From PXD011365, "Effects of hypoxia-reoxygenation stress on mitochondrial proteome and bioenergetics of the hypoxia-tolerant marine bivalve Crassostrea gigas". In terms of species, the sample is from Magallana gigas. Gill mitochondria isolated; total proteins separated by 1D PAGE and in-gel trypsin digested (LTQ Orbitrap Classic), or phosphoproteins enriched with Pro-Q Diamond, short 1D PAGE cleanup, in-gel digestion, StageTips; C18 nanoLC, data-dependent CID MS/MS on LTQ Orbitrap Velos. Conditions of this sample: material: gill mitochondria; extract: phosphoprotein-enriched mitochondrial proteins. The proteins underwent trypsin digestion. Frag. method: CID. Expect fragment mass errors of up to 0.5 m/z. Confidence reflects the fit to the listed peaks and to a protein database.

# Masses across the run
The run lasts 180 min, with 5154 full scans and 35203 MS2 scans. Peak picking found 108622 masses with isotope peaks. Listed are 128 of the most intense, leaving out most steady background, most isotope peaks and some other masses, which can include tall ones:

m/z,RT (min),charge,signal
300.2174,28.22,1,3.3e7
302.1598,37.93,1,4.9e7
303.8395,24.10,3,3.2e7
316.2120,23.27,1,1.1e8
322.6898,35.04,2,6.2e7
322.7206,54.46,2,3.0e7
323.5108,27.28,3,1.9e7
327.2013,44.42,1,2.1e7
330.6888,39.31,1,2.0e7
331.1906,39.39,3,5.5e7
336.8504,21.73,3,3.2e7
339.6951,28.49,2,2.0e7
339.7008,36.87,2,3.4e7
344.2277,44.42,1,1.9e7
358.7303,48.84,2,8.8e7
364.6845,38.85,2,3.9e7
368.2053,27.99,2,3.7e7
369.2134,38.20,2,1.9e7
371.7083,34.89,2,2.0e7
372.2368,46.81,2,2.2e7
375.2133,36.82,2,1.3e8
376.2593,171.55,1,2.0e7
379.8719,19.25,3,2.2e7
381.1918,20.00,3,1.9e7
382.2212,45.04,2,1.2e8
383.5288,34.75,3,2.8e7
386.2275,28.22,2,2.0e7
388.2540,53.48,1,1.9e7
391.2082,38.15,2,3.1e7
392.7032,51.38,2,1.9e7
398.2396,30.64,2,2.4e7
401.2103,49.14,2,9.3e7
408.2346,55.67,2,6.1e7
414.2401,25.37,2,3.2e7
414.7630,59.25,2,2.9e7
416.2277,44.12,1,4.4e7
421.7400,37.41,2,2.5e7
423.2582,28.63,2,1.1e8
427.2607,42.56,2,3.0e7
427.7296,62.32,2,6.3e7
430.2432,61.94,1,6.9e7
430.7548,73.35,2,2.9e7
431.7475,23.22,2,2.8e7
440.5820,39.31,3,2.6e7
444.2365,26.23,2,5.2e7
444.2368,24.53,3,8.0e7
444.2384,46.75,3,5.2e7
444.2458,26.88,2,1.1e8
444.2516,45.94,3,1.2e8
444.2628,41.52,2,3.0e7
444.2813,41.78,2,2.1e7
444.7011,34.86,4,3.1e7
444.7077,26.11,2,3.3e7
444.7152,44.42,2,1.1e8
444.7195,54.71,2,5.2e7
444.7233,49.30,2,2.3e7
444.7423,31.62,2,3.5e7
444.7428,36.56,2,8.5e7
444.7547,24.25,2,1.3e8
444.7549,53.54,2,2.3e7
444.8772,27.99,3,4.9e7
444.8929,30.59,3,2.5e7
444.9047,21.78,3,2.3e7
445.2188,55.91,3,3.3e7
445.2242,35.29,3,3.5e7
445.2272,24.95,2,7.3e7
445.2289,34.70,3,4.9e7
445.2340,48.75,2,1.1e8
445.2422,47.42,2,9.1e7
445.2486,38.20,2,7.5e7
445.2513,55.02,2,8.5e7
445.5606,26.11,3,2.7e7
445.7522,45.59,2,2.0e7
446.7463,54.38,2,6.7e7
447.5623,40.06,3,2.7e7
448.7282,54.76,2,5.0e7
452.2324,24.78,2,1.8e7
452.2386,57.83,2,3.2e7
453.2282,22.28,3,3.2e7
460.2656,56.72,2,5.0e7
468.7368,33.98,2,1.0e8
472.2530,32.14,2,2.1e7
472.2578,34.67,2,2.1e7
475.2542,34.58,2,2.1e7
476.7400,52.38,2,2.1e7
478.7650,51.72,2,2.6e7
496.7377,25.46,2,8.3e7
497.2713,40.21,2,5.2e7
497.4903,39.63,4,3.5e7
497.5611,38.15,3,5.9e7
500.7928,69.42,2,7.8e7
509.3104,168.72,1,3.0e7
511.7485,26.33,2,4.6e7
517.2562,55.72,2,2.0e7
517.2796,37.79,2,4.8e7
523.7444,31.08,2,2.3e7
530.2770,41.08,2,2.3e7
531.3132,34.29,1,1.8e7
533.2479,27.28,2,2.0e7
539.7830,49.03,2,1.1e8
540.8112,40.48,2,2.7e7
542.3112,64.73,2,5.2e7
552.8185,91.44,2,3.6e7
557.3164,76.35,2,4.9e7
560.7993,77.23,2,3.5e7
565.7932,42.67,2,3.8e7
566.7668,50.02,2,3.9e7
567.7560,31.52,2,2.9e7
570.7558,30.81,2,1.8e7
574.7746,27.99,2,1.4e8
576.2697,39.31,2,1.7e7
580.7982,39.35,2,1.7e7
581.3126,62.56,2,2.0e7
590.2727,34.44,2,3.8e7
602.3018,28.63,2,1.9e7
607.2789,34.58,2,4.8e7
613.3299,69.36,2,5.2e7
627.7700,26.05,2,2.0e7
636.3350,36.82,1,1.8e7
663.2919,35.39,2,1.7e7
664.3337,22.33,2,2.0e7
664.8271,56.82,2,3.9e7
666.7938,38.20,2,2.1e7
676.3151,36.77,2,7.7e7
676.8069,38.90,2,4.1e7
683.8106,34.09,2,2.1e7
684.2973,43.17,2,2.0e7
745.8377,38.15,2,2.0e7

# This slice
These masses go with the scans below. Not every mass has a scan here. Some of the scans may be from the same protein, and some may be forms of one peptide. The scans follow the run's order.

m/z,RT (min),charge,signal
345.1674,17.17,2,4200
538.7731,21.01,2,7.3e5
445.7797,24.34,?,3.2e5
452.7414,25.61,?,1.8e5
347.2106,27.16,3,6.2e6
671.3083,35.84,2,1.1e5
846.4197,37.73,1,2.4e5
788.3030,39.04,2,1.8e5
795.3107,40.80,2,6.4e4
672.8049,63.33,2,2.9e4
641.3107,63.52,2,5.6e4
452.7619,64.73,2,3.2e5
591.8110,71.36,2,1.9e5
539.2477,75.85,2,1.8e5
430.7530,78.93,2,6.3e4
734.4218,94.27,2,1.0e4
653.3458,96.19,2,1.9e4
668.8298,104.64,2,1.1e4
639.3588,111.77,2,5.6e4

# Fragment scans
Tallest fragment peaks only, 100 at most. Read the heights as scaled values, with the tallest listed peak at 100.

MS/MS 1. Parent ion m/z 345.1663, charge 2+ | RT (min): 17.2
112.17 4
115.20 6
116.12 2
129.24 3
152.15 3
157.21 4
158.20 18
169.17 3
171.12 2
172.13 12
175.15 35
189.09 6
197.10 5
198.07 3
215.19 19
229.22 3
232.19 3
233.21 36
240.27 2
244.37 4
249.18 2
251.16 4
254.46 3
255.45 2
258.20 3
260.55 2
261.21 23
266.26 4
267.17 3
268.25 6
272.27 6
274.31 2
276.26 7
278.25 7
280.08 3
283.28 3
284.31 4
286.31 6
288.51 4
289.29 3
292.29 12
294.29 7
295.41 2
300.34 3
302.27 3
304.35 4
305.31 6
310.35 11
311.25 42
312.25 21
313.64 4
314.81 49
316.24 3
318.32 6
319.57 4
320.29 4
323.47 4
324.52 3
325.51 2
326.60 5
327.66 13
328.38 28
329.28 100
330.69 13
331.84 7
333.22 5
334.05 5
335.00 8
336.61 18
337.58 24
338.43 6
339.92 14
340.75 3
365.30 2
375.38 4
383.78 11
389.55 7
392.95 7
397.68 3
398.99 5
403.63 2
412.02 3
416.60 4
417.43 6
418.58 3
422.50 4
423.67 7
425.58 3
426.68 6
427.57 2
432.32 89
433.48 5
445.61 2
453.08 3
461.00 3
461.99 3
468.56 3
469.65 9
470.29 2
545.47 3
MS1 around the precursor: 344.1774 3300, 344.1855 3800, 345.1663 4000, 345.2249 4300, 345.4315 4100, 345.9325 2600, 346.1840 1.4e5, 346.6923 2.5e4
Shortlist: unknown

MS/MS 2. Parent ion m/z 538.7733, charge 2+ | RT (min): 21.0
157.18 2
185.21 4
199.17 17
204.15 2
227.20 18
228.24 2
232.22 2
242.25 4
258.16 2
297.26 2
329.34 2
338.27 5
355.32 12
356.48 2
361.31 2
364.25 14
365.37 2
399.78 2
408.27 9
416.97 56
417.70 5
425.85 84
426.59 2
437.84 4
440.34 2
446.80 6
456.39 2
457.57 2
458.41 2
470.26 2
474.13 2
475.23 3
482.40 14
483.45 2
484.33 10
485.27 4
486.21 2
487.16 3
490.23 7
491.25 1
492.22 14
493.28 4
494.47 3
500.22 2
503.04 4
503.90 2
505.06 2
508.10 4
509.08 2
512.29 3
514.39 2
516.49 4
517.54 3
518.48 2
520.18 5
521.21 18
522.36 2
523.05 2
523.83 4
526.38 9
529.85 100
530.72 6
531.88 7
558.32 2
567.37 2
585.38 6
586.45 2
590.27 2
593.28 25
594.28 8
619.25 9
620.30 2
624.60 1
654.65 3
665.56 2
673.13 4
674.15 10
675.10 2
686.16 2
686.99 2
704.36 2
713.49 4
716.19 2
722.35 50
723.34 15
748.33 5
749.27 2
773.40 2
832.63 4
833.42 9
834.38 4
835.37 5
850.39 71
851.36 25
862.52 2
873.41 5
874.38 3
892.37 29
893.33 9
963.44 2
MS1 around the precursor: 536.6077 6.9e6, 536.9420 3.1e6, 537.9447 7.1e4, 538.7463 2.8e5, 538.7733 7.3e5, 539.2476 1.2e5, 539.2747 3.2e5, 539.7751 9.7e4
Shortlist:
* LLQETQC(cam)GK: secure
Source protein: Uncharacterized protein (CGI_10007850, K1RXH8, Magallana gigas)
Peaks accounted for: 529.85 [parent-18^2], 425.85 [y7^2], 850.39 [y7], 416.97 [y7-18^2], 722.35 [y6], 593.28 [y5], 851.36 [y7 iso1], 227.20 [b2], 199.17 [a2], 723.34 [y6 iso1], 364.25 [y3], 492.22 [y4], 482.40 [y8^2], 355.32 [b3], 484.33 [b4], 833.42 [y7-17], 594.28 [y5 iso1], 585.38 [b5], 873.41 [b7], 338.27 [b3-17], 834.38 [y7-17 iso1], 493.28 [y4 iso1], 485.27 [b4 iso1], 713.49 [b6], 874.38 [b7 iso1], 475.23 [y4-17], 704.36 [y6-18], 204.15 [y2], 567.37 [b5-18], 365.37 [y3 iso1], 356.48 [b3 iso1], 586.45 [b5 iso1]

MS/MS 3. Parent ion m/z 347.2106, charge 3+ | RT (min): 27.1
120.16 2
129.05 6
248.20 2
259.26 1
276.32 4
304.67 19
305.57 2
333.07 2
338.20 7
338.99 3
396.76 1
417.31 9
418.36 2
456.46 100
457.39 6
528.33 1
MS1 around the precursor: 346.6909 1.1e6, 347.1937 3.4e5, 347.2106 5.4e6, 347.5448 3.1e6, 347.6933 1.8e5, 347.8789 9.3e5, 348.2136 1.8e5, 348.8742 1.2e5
Shortlist: no peptide assigned

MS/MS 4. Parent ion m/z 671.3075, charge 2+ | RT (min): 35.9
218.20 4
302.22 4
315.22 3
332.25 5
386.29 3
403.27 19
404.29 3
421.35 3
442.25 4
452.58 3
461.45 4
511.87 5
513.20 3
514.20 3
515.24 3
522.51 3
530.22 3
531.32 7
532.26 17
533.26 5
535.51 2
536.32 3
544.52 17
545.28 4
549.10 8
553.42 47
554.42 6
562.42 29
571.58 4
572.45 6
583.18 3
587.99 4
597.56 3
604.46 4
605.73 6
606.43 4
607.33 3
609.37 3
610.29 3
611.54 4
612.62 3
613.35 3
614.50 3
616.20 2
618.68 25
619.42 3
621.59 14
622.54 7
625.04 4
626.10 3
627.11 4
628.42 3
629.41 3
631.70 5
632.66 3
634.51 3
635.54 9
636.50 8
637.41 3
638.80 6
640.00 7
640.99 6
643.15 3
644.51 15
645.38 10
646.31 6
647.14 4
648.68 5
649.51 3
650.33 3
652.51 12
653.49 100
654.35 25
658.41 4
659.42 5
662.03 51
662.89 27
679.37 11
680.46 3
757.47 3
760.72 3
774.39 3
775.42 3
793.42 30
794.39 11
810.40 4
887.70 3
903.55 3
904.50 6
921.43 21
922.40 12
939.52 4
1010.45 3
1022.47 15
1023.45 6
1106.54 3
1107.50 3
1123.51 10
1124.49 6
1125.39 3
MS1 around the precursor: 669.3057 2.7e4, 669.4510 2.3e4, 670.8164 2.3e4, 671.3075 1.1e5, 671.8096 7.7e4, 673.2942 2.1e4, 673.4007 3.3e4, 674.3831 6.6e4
Shortlist:
* MSTTQNFEANAK: secure
Source protein: Beta-chimaerin (CGI_10028461, K1RDE8, Magallana gigas)
Peaks accounted for: 662.03 [parent-18^2], 553.42 [y10-18^2], 793.42 [y7], 562.42 [y10^2], 921.43 [y8], 403.27 [y4], 532.26 [y5], 1022.47 [y9], 794.39 [y7 iso1], 679.37 [y6], 1123.51 [y10], 1124.49 [b10], 1023.45 [y9 iso1], 332.25 [y3], 533.26 [y5 iso1], 218.20 [y2], 810.40 [b7], 775.42 [y7-18], 1125.39 [b10 iso1], 1010.45 [b9], 404.29 [y4 iso1], 680.46 [y6 iso1]

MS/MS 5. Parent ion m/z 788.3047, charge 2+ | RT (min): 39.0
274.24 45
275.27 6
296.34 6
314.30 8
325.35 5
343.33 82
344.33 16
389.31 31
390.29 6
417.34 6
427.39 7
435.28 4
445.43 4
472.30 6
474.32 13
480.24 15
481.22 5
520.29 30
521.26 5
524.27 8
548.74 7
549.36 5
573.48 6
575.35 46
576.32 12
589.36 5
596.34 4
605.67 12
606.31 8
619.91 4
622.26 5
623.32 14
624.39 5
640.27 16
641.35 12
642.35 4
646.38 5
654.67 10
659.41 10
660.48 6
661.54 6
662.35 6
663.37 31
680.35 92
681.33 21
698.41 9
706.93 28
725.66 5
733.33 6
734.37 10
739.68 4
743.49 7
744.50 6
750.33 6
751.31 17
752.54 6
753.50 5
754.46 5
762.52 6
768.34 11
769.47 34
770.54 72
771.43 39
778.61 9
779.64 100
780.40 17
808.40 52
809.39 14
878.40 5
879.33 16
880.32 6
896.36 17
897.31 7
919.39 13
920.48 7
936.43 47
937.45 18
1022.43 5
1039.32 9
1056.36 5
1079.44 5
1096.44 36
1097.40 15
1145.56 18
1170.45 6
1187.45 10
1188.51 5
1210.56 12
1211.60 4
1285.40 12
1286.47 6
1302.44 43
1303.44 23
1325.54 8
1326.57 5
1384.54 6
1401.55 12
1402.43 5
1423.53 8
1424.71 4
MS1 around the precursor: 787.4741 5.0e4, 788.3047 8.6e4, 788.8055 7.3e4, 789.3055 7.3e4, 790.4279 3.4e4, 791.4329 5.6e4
Shortlist:
* YSDNC(cam)QQC(cam)MDVR: secure
Source protein: Uncharacterized protein (CGI_10007850, K1RXH8, Magallana gigas)
Peaks accounted for: 779.64 [parent-18^2], 680.35 [y5], 808.40 [y6], 936.43 [y7], 274.24 [y2], 1302.44 [b10], 1096.44 [y8], 389.31 [y3], 663.37 [y10^2], 520.29 [y4], 706.93 [y11^2], 1303.44 [b10 iso1], 681.33 [y5 iso1], 937.45 [y7 iso1], 751.31 [b6-17], 896.36 [b7], 879.33 [b7-17], 640.27 [b5], 480.24 [b4], 1097.40 [y8 iso1], 623.32 [b5-17], 809.39 [y6 iso1], 919.39 [y7-17], 1285.40 [b10-17], 1210.56 [y9], 1401.55 [b11], 768.34 [b6], 1187.45 [b9], 1039.32 [b8-17], 1325.54 [y10], 548.74 [y8^2], 920.48 [y7-17 iso1], 897.31 [b7 iso1], 1384.54 [b11-17], 880.32 [b7-17 iso1], 1170.45 [b9-17], 1286.47 [b10-17 iso1], 390.29 [y3 iso1], 750.33 [b6-18], 521.26 [y4 iso1], 624.39 [b5-17 iso1], 1056.36 [b8], 1079.44 [y8-17], 1402.43 [b11 iso1], 878.40 [b7-18], 1326.57 [y10 iso1], 1188.51 [b9 iso1], 622.26 [b5-18], 481.22 [b4 iso1], 1211.60 [y9 iso1]

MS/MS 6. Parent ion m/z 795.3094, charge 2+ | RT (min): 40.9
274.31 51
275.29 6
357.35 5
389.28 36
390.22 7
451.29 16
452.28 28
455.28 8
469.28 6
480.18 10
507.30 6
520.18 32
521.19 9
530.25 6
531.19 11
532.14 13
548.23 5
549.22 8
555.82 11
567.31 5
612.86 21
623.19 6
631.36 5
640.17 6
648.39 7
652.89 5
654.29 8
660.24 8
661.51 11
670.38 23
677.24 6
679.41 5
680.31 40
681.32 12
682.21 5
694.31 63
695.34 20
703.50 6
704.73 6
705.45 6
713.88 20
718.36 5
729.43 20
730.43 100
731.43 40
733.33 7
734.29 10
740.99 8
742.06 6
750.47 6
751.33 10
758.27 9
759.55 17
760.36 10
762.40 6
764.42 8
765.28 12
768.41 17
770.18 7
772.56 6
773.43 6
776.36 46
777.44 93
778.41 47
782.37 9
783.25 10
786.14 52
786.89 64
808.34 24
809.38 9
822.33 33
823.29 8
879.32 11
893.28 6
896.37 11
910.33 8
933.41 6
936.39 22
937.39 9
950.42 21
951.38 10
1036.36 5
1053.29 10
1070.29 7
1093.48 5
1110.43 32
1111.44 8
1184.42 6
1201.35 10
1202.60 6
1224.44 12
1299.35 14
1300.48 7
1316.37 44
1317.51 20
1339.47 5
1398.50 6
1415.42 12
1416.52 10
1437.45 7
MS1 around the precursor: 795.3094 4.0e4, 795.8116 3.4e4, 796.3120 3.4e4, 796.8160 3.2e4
Against scan 5, the neutral mass is about 14.01 Da heavier. The peaks in common include scan 5's b4, y2, y3, y4, y5, y6 and y7. Moved by the same mass: scan 5's b5 to 654.29, b6 to 782.37, b7 to 910.33, b8 to 1070.29, b9 to 1201.35.
Shortlist:
* YSDNC(pam)QQC(cam)MDVR: probable
Source protein: Uncharacterized protein (CGI_10007850, K1RXH8, Magallana gigas)
Peaks accounted for: 786.14 [parent-18^2], 274.31 [y2], 1316.37 [b10], 680.31 [y5], 389.28 [y3], 520.18 [y4], 1110.43 [y8], 808.34 [y6], 670.38 [y10^2], 936.39 [y7], 612.86 [y9^2], 1317.51 [b10 iso1], 713.88 [y11^2], 1299.35 [b10-17], 1415.42 [b11], 681.32 [y5 iso1], 765.28 [b6-17], 1224.44 [y9], 555.82 [y8^2], 480.18 [b4], 1201.35 [b9], 1053.29 [b8-17], 1416.52 [b11 iso1], 937.39 [y7 iso1], 782.37 [b6], 809.38 [y6 iso1], 521.19 [y4 iso1], 910.33 [b7], 1111.44 [y8 iso1], 654.29 [b5], 390.22 [y3 iso1], 1070.29 [b8], 1300.48 [b10-17 iso1], 1184.42 [b9-17], 893.28 [b7-17], 1398.50 [b11-17], 1339.47 [y10], 1093.48 [y8-17]

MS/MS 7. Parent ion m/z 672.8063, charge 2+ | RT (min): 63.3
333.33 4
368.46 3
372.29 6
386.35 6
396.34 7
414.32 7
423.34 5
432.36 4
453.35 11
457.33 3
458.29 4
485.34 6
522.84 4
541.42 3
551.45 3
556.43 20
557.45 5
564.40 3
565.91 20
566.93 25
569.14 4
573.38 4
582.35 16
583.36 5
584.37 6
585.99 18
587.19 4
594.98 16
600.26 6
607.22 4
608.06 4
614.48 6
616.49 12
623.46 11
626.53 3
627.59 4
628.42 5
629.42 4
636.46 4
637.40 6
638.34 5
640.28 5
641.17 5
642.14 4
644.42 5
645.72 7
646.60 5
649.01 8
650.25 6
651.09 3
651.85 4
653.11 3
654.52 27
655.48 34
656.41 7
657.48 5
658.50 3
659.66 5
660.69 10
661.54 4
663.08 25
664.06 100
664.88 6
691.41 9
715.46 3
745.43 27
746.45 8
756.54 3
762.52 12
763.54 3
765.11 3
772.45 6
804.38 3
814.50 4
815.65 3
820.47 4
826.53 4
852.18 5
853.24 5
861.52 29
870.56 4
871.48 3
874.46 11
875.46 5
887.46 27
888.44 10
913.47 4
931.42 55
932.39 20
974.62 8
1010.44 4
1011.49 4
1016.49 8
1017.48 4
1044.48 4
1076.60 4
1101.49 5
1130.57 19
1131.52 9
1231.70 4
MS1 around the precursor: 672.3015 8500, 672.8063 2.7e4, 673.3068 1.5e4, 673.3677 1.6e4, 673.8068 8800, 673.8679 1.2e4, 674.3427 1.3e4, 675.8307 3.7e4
Shortlist:
* VGSGLGEYEYDR: secure
Source protein: Ferritin (ferritin, Q2PDG9, Magallana gigas)
Peaks accounted for: 664.06 [parent-18^2], 931.42 [y7], 745.43 [y5], 932.39 [y7 iso1], 585.99 [y10-18^2], 582.35 [y4], 594.98 [y10^2], 623.46 [y11^2], 874.46 [y6], 453.35 [y3 or b6-18], 746.45 [y5 iso1], 414.32 [b5], 396.34 [b5-18], 386.35 [a5], 1101.49 [y9], 875.46 [y6 iso1], 583.36 [y4 iso1], 1044.48 [y8], 913.47 [y7-18]

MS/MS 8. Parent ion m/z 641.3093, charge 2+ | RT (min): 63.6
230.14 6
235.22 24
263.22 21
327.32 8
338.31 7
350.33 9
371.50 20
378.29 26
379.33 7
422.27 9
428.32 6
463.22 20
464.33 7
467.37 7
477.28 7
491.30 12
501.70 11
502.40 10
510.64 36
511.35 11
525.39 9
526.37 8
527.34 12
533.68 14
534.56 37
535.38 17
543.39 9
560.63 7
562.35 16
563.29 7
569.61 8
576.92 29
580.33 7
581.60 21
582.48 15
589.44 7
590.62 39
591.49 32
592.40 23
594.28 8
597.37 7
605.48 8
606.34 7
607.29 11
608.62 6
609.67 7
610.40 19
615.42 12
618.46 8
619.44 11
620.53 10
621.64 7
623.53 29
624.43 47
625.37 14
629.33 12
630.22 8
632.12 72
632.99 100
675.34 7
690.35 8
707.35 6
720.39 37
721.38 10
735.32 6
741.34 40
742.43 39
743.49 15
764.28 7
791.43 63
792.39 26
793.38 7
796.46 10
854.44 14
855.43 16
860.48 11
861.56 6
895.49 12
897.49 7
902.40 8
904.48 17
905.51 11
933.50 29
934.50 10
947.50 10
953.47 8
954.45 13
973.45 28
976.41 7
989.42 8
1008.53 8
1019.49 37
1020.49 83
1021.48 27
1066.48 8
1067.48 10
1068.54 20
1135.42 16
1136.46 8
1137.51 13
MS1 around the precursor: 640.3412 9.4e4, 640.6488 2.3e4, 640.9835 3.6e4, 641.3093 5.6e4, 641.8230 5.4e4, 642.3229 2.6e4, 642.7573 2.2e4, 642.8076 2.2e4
Shortlist:
* VYDIAQDC(cam)GIK: secure
Source protein: E3 ubiquitin-protein ligase TRAF7 (CGI_10020331, K1R3C4, Magallana gigas)
Peaks accounted for: 632.12 [parent-18^2], 791.43 [y7], 720.39 [y6], 1019.49 [y9], 510.64 [y9^2], 792.39 [y7 iso1], 378.29 [b3], 235.22 [a2], 263.22 [b2], 463.22 [a4], 904.48 [y8], 562.35 [b5], 491.30 [b4], 905.51 [y8 iso1], 947.50 [b8-18], 721.38 [y6 iso1], 350.33 [a3], 690.35 [b6], 477.28 [y4], 379.33 [b3 iso1], 563.29 [b5 iso1]

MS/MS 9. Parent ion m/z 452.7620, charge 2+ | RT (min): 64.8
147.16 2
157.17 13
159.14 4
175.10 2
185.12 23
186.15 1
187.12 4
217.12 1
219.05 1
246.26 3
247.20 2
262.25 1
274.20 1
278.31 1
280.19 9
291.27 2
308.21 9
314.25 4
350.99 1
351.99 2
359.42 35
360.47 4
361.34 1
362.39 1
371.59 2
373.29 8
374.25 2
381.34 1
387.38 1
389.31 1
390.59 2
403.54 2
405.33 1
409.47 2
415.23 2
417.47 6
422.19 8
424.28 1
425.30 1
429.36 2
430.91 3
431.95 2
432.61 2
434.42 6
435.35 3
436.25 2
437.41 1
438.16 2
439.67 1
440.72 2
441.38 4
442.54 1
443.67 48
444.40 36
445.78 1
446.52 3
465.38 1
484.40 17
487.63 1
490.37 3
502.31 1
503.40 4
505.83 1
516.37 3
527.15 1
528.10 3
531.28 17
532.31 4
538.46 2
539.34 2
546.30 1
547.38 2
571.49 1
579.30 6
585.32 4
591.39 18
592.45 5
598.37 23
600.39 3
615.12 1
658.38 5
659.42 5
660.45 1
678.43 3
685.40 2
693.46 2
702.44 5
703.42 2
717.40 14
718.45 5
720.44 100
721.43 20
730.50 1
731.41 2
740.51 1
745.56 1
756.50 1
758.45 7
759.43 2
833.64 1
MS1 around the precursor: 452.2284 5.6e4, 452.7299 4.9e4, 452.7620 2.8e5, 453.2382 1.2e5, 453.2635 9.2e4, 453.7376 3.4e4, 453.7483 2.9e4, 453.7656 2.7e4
Shortlist:
* ALETMLVK: secure
Source protein: Beta-chimaerin (CGI_10028461, K1RDE8, Magallana gigas)
Peaks accounted for: 720.44 [y6], 443.67 [parent-18^2], 359.42 [y3], 185.12 [b2], 721.43 [y6 iso1], 591.39 [y5], 157.17 [a2], 758.45 [b7], 659.42 [b6], 592.45 [y5 iso1], 702.44 [y6-18], 314.25 [b3], 360.47 [y3 iso1], 490.37 [y4], 246.26 [y2], 147.16 [y1], 759.43 [b7 iso1], 660.45 [b6 iso1]

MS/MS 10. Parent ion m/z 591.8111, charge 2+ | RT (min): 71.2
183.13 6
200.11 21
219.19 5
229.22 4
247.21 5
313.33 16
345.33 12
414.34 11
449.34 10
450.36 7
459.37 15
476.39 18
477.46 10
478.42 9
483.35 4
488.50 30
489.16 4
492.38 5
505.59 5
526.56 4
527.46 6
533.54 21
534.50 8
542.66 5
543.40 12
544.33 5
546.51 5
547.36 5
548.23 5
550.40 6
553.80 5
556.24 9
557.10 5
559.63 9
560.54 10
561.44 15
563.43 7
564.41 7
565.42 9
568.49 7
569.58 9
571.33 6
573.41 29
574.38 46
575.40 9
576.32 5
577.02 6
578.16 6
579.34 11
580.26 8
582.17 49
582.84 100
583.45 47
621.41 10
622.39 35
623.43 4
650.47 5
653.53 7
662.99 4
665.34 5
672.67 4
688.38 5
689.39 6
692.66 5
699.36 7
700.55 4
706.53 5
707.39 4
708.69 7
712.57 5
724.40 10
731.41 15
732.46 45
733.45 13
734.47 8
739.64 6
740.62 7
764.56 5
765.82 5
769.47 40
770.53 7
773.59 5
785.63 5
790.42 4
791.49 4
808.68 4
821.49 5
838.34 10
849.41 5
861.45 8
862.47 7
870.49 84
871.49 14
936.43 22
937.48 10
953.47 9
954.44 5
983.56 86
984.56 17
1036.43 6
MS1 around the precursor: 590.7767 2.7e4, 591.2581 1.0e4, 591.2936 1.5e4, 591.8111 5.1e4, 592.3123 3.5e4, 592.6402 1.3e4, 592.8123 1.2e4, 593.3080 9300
Shortlist:
* AQLTFYNPTK: secure
Source protein: Peroxisomal membrane protein PEX16 (A0A8W8NBN0, Magallana gigas)
Peaks accounted for: 582.84 [parent-18^2], 983.56 [y8], 870.49 [y7], 769.47 [y6], 622.39 [y5], 200.11 [b2], 984.56 [y8 iso1], 313.33 [b3], 459.37 [y4], 561.44 [b5], 871.49 [y7 iso1], 345.33 [y3], 543.40 [b5-18], 414.34 [b4], 724.40 [b6], 770.53 [y6 iso1], 183.13 [b2-17], 821.49 [b7-17], 706.53 [b6-18], 623.43 [y5 iso1]

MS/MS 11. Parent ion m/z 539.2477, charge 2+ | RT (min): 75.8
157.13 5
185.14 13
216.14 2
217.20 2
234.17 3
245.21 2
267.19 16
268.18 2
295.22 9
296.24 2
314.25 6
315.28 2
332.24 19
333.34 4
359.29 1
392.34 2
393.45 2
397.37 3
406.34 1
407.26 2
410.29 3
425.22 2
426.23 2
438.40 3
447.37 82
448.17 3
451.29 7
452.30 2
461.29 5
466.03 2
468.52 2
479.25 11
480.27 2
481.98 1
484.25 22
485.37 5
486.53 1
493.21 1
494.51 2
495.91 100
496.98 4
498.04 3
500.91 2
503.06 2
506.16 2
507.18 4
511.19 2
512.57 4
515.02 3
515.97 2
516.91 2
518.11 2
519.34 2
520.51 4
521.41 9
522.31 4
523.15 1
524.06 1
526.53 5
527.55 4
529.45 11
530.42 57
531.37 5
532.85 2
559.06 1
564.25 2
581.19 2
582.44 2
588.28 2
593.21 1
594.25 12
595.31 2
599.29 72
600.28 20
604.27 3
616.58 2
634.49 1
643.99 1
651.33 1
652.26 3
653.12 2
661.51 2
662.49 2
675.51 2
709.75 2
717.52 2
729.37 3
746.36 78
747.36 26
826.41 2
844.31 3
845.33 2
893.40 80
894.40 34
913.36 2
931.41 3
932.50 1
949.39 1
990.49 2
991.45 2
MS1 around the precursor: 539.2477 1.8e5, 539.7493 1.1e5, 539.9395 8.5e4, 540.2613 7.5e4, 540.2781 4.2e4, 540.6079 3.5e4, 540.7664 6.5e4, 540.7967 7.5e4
Shortlist:
* SPFFDSYSK: secure
Source protein: Peroxisomal membrane protein PEX16 (A0A8W8NBN0, Magallana gigas)
Peaks accounted for: 495.91 [y8^2], 447.37 [y7^2], 893.40 [y7], 746.36 [y6], 599.29 [y5], 530.42 [parent-18^2], 894.40 [y7 iso1], 747.36 [y6 iso1], 484.25 [y4], 600.28 [y5 iso1], 332.24 [b3], 185.14 [b2], 594.25 [b5], 479.25 [b4], 451.29 [a4], 314.25 [b3-18], 461.29 [b4-18], 485.37 [y4 iso1], 157.13 [a2], 234.17 [y2], 931.41 [b8], 844.31 [b7], 729.37 [y6-17], 397.37 [y3], 826.41 [b7-18], 595.31 [b5 iso1], 913.36 [b8-18], 480.27 [b4 iso1], 845.33 [b7 iso1], 932.50 [b8 iso1]

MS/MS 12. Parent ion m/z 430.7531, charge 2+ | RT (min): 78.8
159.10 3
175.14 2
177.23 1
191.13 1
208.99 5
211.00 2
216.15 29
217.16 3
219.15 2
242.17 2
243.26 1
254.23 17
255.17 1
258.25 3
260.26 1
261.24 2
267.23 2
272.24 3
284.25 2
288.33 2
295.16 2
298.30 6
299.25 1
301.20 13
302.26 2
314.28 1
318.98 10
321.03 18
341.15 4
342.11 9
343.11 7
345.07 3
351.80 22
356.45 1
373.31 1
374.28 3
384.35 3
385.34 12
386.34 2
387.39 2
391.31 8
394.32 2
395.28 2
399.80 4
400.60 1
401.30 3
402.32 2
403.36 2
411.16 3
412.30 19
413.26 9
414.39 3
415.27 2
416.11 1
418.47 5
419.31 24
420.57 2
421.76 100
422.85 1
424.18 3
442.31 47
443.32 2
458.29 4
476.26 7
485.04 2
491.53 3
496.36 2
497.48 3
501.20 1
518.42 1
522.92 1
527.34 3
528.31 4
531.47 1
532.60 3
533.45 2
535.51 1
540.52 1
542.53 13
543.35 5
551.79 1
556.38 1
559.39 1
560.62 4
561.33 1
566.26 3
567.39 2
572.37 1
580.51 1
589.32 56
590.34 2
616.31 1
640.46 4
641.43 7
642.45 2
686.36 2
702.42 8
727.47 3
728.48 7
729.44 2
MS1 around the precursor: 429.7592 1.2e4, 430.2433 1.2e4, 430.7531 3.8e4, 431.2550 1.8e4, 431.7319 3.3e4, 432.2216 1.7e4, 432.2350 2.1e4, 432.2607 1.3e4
Shortlist:
* GTLFGPLR: secure
Source protein: Stromal interaction molecule 1 (CGI_10022563, K1QEU3, Magallana gigas)
Peaks accounted for: 421.76 [parent-18^2], 589.32 [y5], 442.31 [y4], 419.31 [b4], 351.80 [y6^2], 254.23 [b3-18], 385.34 [y3], 702.42 [y6], 476.26 [b5], 458.29 [b5-18], 159.10 [b2], 272.24 [b3], 401.30 [b4-18], 590.34 [y5 iso1], 288.33 [y2], 443.32 [y4 iso1], 386.34 [y3 iso1]

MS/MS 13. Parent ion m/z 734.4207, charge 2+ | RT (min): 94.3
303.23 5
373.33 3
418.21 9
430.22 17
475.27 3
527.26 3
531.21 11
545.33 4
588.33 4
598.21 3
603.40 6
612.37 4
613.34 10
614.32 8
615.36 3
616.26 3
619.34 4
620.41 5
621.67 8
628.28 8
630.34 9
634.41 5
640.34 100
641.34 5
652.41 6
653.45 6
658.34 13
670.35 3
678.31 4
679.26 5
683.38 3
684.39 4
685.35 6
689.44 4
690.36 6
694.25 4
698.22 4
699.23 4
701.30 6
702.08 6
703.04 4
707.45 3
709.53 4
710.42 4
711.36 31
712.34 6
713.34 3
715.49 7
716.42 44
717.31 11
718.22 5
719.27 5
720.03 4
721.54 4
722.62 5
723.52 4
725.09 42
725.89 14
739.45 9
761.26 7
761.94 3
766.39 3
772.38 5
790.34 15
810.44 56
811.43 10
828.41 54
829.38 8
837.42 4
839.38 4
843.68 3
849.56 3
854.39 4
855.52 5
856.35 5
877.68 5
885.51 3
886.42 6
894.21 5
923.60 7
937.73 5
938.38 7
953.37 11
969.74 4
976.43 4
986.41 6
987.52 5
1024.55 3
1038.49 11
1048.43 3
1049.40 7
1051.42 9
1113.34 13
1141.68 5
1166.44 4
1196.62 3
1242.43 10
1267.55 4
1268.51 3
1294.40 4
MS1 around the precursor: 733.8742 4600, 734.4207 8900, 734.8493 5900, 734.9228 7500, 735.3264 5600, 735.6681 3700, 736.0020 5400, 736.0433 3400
Shortlist:
* VLC(cam)ATLAVPIPASR: secure
Source protein: Eukaryotic translation initiation factor 3 subunit A (A0A8W8INP3, Magallana gigas)
Peaks accounted for: 640.34 [y6], 810.44 [y8], 828.41 [b8], 725.09 [parent-18^2], 711.36 [b7-18], 430.22 [y4], 658.34 [b6], 1038.49 [b10], 811.43 [y8 iso1], 739.45 [y7], 630.34 [a6], 628.28 [y12^2], 829.38 [b8 iso1], 923.60 [y9], 712.34 [b7-18 iso1], 545.33 [b5], 1024.55 [y10], 527.26 [b5-18]

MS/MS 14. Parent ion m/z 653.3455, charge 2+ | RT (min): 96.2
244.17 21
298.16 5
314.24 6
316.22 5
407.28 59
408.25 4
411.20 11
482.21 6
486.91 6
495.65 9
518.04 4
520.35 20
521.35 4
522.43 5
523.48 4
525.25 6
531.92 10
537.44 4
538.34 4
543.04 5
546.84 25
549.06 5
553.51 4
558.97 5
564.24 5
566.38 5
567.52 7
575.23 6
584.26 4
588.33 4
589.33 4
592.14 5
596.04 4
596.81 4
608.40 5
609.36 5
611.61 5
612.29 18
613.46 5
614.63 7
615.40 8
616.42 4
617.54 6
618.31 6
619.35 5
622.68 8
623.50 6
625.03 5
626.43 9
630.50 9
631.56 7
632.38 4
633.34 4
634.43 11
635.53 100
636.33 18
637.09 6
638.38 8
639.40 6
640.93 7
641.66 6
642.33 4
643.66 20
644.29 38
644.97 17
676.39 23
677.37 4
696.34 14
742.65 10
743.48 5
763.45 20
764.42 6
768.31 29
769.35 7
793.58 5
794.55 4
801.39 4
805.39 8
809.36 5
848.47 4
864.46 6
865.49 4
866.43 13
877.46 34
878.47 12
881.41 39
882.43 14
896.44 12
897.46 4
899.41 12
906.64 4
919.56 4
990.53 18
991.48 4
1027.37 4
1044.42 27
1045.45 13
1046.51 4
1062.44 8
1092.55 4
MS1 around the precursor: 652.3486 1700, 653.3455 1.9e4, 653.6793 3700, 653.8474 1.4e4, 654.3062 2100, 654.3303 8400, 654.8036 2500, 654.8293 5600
Shortlist:
* EWLNSGVIYPK: secure
Source protein: Methionine--tRNA ligase, mitochondrial (A0A8W8INT7, Magallana gigas)
Peaks accounted for: 407.28 [y3], 881.41 [b8-18], 644.29 [parent-18^2], 877.46 [y8], 768.31 [b7-18], 1044.42 [b9-18], 676.39 [y6], 244.17 [y2], 763.45 [y7], 520.35 [y4], 612.29 [b5-18], 990.53 [y9], 899.41 [b8], 878.47 [y8 iso1], 411.20 [b3-18], 1062.44 [b9], 525.25 [b4-18], 764.42 [y7 iso1], 298.16 [b2-18], 316.22 [b2], 613.46 [b5-18 iso1], 408.25 [y3 iso1], 677.37 [y6 iso1], 521.35 [y4 iso1], 991.48 [y9 iso1]

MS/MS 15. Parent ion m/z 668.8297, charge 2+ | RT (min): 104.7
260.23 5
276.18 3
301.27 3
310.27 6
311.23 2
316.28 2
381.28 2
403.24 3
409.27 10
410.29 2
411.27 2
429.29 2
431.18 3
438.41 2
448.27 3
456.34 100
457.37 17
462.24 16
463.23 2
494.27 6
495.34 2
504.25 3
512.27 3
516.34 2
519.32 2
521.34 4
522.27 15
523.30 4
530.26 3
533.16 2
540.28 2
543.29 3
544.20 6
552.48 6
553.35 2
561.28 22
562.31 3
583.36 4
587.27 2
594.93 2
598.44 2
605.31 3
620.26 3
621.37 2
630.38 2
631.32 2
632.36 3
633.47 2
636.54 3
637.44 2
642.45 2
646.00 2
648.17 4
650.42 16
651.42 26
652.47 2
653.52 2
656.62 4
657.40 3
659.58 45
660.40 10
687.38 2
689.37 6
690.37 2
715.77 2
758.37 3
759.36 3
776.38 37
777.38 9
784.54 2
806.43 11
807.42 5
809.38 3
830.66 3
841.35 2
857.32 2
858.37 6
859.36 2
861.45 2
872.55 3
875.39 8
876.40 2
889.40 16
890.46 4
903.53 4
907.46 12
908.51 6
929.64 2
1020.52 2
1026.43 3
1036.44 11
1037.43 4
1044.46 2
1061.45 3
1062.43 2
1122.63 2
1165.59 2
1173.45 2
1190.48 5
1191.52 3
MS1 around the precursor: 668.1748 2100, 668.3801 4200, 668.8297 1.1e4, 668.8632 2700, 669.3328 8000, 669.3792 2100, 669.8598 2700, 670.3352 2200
Shortlist:
* GNEFLSQVWEK: secure
Source protein: Peroxisomal membrane protein PEX16 (A0A8W8NBN0, Magallana gigas)
Peaks accounted for: 659.58 [parent-18^2], 776.38 [y6], 561.28 [y4 or b5], 462.24 [y3], 889.40 [y7], 1036.44 [y8], 777.38 [y6 iso1], 875.39 [b8], 689.37 [y5], 858.37 [b8-17], 1190.48 [b10], 1037.43 [y8 iso1], 890.46 [y7 iso1], 1061.45 [b9], 620.26 [a6], 431.18 [b4-17], 276.18 [y2], 448.27 [b4], 1191.52 [b10 iso1], 857.32 [b8-18], 463.23 [y3 iso1], 1062.43 [b9 iso1], 876.40 [b8 iso1], 1173.45 [b10-17], 1044.46 [b9-17], 1165.59 [y9], 859.36 [b8-17 iso1], 690.37 [y5 iso1]

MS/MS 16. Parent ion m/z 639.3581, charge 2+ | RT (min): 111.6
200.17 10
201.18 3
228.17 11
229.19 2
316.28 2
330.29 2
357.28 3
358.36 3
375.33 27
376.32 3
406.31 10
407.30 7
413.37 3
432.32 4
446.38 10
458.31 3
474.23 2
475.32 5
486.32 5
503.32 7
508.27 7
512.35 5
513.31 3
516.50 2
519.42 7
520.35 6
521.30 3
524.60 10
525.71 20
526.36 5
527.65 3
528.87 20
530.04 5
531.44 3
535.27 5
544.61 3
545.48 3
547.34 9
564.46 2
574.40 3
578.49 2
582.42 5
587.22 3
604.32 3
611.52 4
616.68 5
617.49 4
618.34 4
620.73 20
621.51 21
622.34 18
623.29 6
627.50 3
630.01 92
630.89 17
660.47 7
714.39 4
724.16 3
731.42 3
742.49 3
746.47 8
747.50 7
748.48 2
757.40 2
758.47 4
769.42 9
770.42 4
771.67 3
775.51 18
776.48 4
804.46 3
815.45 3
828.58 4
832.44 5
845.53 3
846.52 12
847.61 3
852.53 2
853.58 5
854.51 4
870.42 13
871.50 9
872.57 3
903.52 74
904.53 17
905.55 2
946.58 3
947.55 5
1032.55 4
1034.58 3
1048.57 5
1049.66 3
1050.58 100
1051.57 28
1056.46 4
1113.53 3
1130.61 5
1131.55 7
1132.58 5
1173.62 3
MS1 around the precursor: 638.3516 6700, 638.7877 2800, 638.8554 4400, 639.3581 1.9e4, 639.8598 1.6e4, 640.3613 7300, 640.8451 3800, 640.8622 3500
Shortlist:
* NLFGADLTTVVK: secure
Source protein: Beta-chimaerin (CGI_10028461, K1RDE8, Magallana gigas)
Peaks accounted for: 1050.58 [y10], 630.01 [parent-18^2], 903.52 [y9], 1051.57 [y10 iso1], 375.33 [b3], 525.71 [y10^2], 775.51 [y7], 904.53 [y9 iso1], 846.52 [y8], 228.17 [b2], 200.17 [a2], 446.38 [y4], 547.34 [y5], 503.32 [b5], 660.47 [y6], 1131.55 [b11], 475.32 [a5], 832.44 [b8], 486.32 [b5-17], 1132.58 [b11 iso1], 828.58 [y8-18], 618.34 [b6], 714.39 [b7-17], 776.48 [y7 iso1], 758.47 [y7-17], 1032.55 [b10], 432.32 [b4], 847.61 [y8 iso1], 815.45 [b8-17], 376.32 [b3 iso1], 357.28 [b3-18], 804.46 [a8], 731.42 [b7]

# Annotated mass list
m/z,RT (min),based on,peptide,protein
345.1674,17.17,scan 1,unassigned,-
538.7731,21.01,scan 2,LLQETQC(cam)GK,Uncharacterized protein (K1RXH8)
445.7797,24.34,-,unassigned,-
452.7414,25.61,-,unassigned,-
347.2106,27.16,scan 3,unassigned,-
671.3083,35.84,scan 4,MSTTQNFEANAK,Beta-chimaerin (K1RDE8)
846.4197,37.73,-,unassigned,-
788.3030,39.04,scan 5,YSDNC(cam)QQC(cam)MDVR,Uncharacterized protein (K1RXH8)
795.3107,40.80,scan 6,YSDNC(pam)QQC(cam)MDVR,Uncharacterized protein (K1RXH8)
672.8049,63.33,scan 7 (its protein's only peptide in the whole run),VGSGLGEYEYDR,ferritin (rests on one peptide)
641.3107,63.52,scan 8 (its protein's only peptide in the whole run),VYDIAQDC(cam)GIK,E3 ubiquitin-protein ligase TRAF7 (K1R3C4) (rests on one peptide)
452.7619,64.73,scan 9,ALETMLVK,Beta-chimaerin (K1RDE8)
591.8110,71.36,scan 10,AQLTFYNPTK,Peroxisomal membrane protein PEX16 (A0A8W8NBN0)
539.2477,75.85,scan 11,SPFFDSYSK,Peroxisomal membrane protein PEX16 (A0A8W8NBN0)
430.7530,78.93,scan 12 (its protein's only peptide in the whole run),GTLFGPLR,Stromal interaction molecule 1 (K1QEU3) (rests on one peptide)
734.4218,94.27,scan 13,VLC(cam)ATLAVPIPASR,Eukaryotic translation initiation factor 3 subunit A (A0A8W8INP3)
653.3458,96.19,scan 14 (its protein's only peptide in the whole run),EWLNSGVIYPK,"Methionine--tRNA ligase, mitochondrial (A0A8W8INT7) (rests on one peptide)"
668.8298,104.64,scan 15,GNEFLSQVWEK,Peroxisomal membrane protein PEX16 (A0A8W8NBN0)
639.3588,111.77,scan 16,NLFGADLTTVVK,Beta-chimaerin (K1RDE8)

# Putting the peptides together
- Scans 2, 5 and 6: 2 peptides of Uncharacterized protein (CGI_10007850, K1RXH8, Magallana gigas). These scans cover residues 9-29 of its 159 residues.
- Scans 4, 9 and 16: 3 peptides of Beta-chimaerin (CGI_10028461, K1RDE8, Magallana gigas). These scans cover residues 286-297, 471-478 and 486-497 of its 516 residues.
- Scans 10, 11 and 15: 3 peptides of Peroxisomal membrane protein PEX16 (A0A8W8NBN0, Magallana gigas). These scans cover residues 7-17, 228-237 and 313-321 of its 362 residues.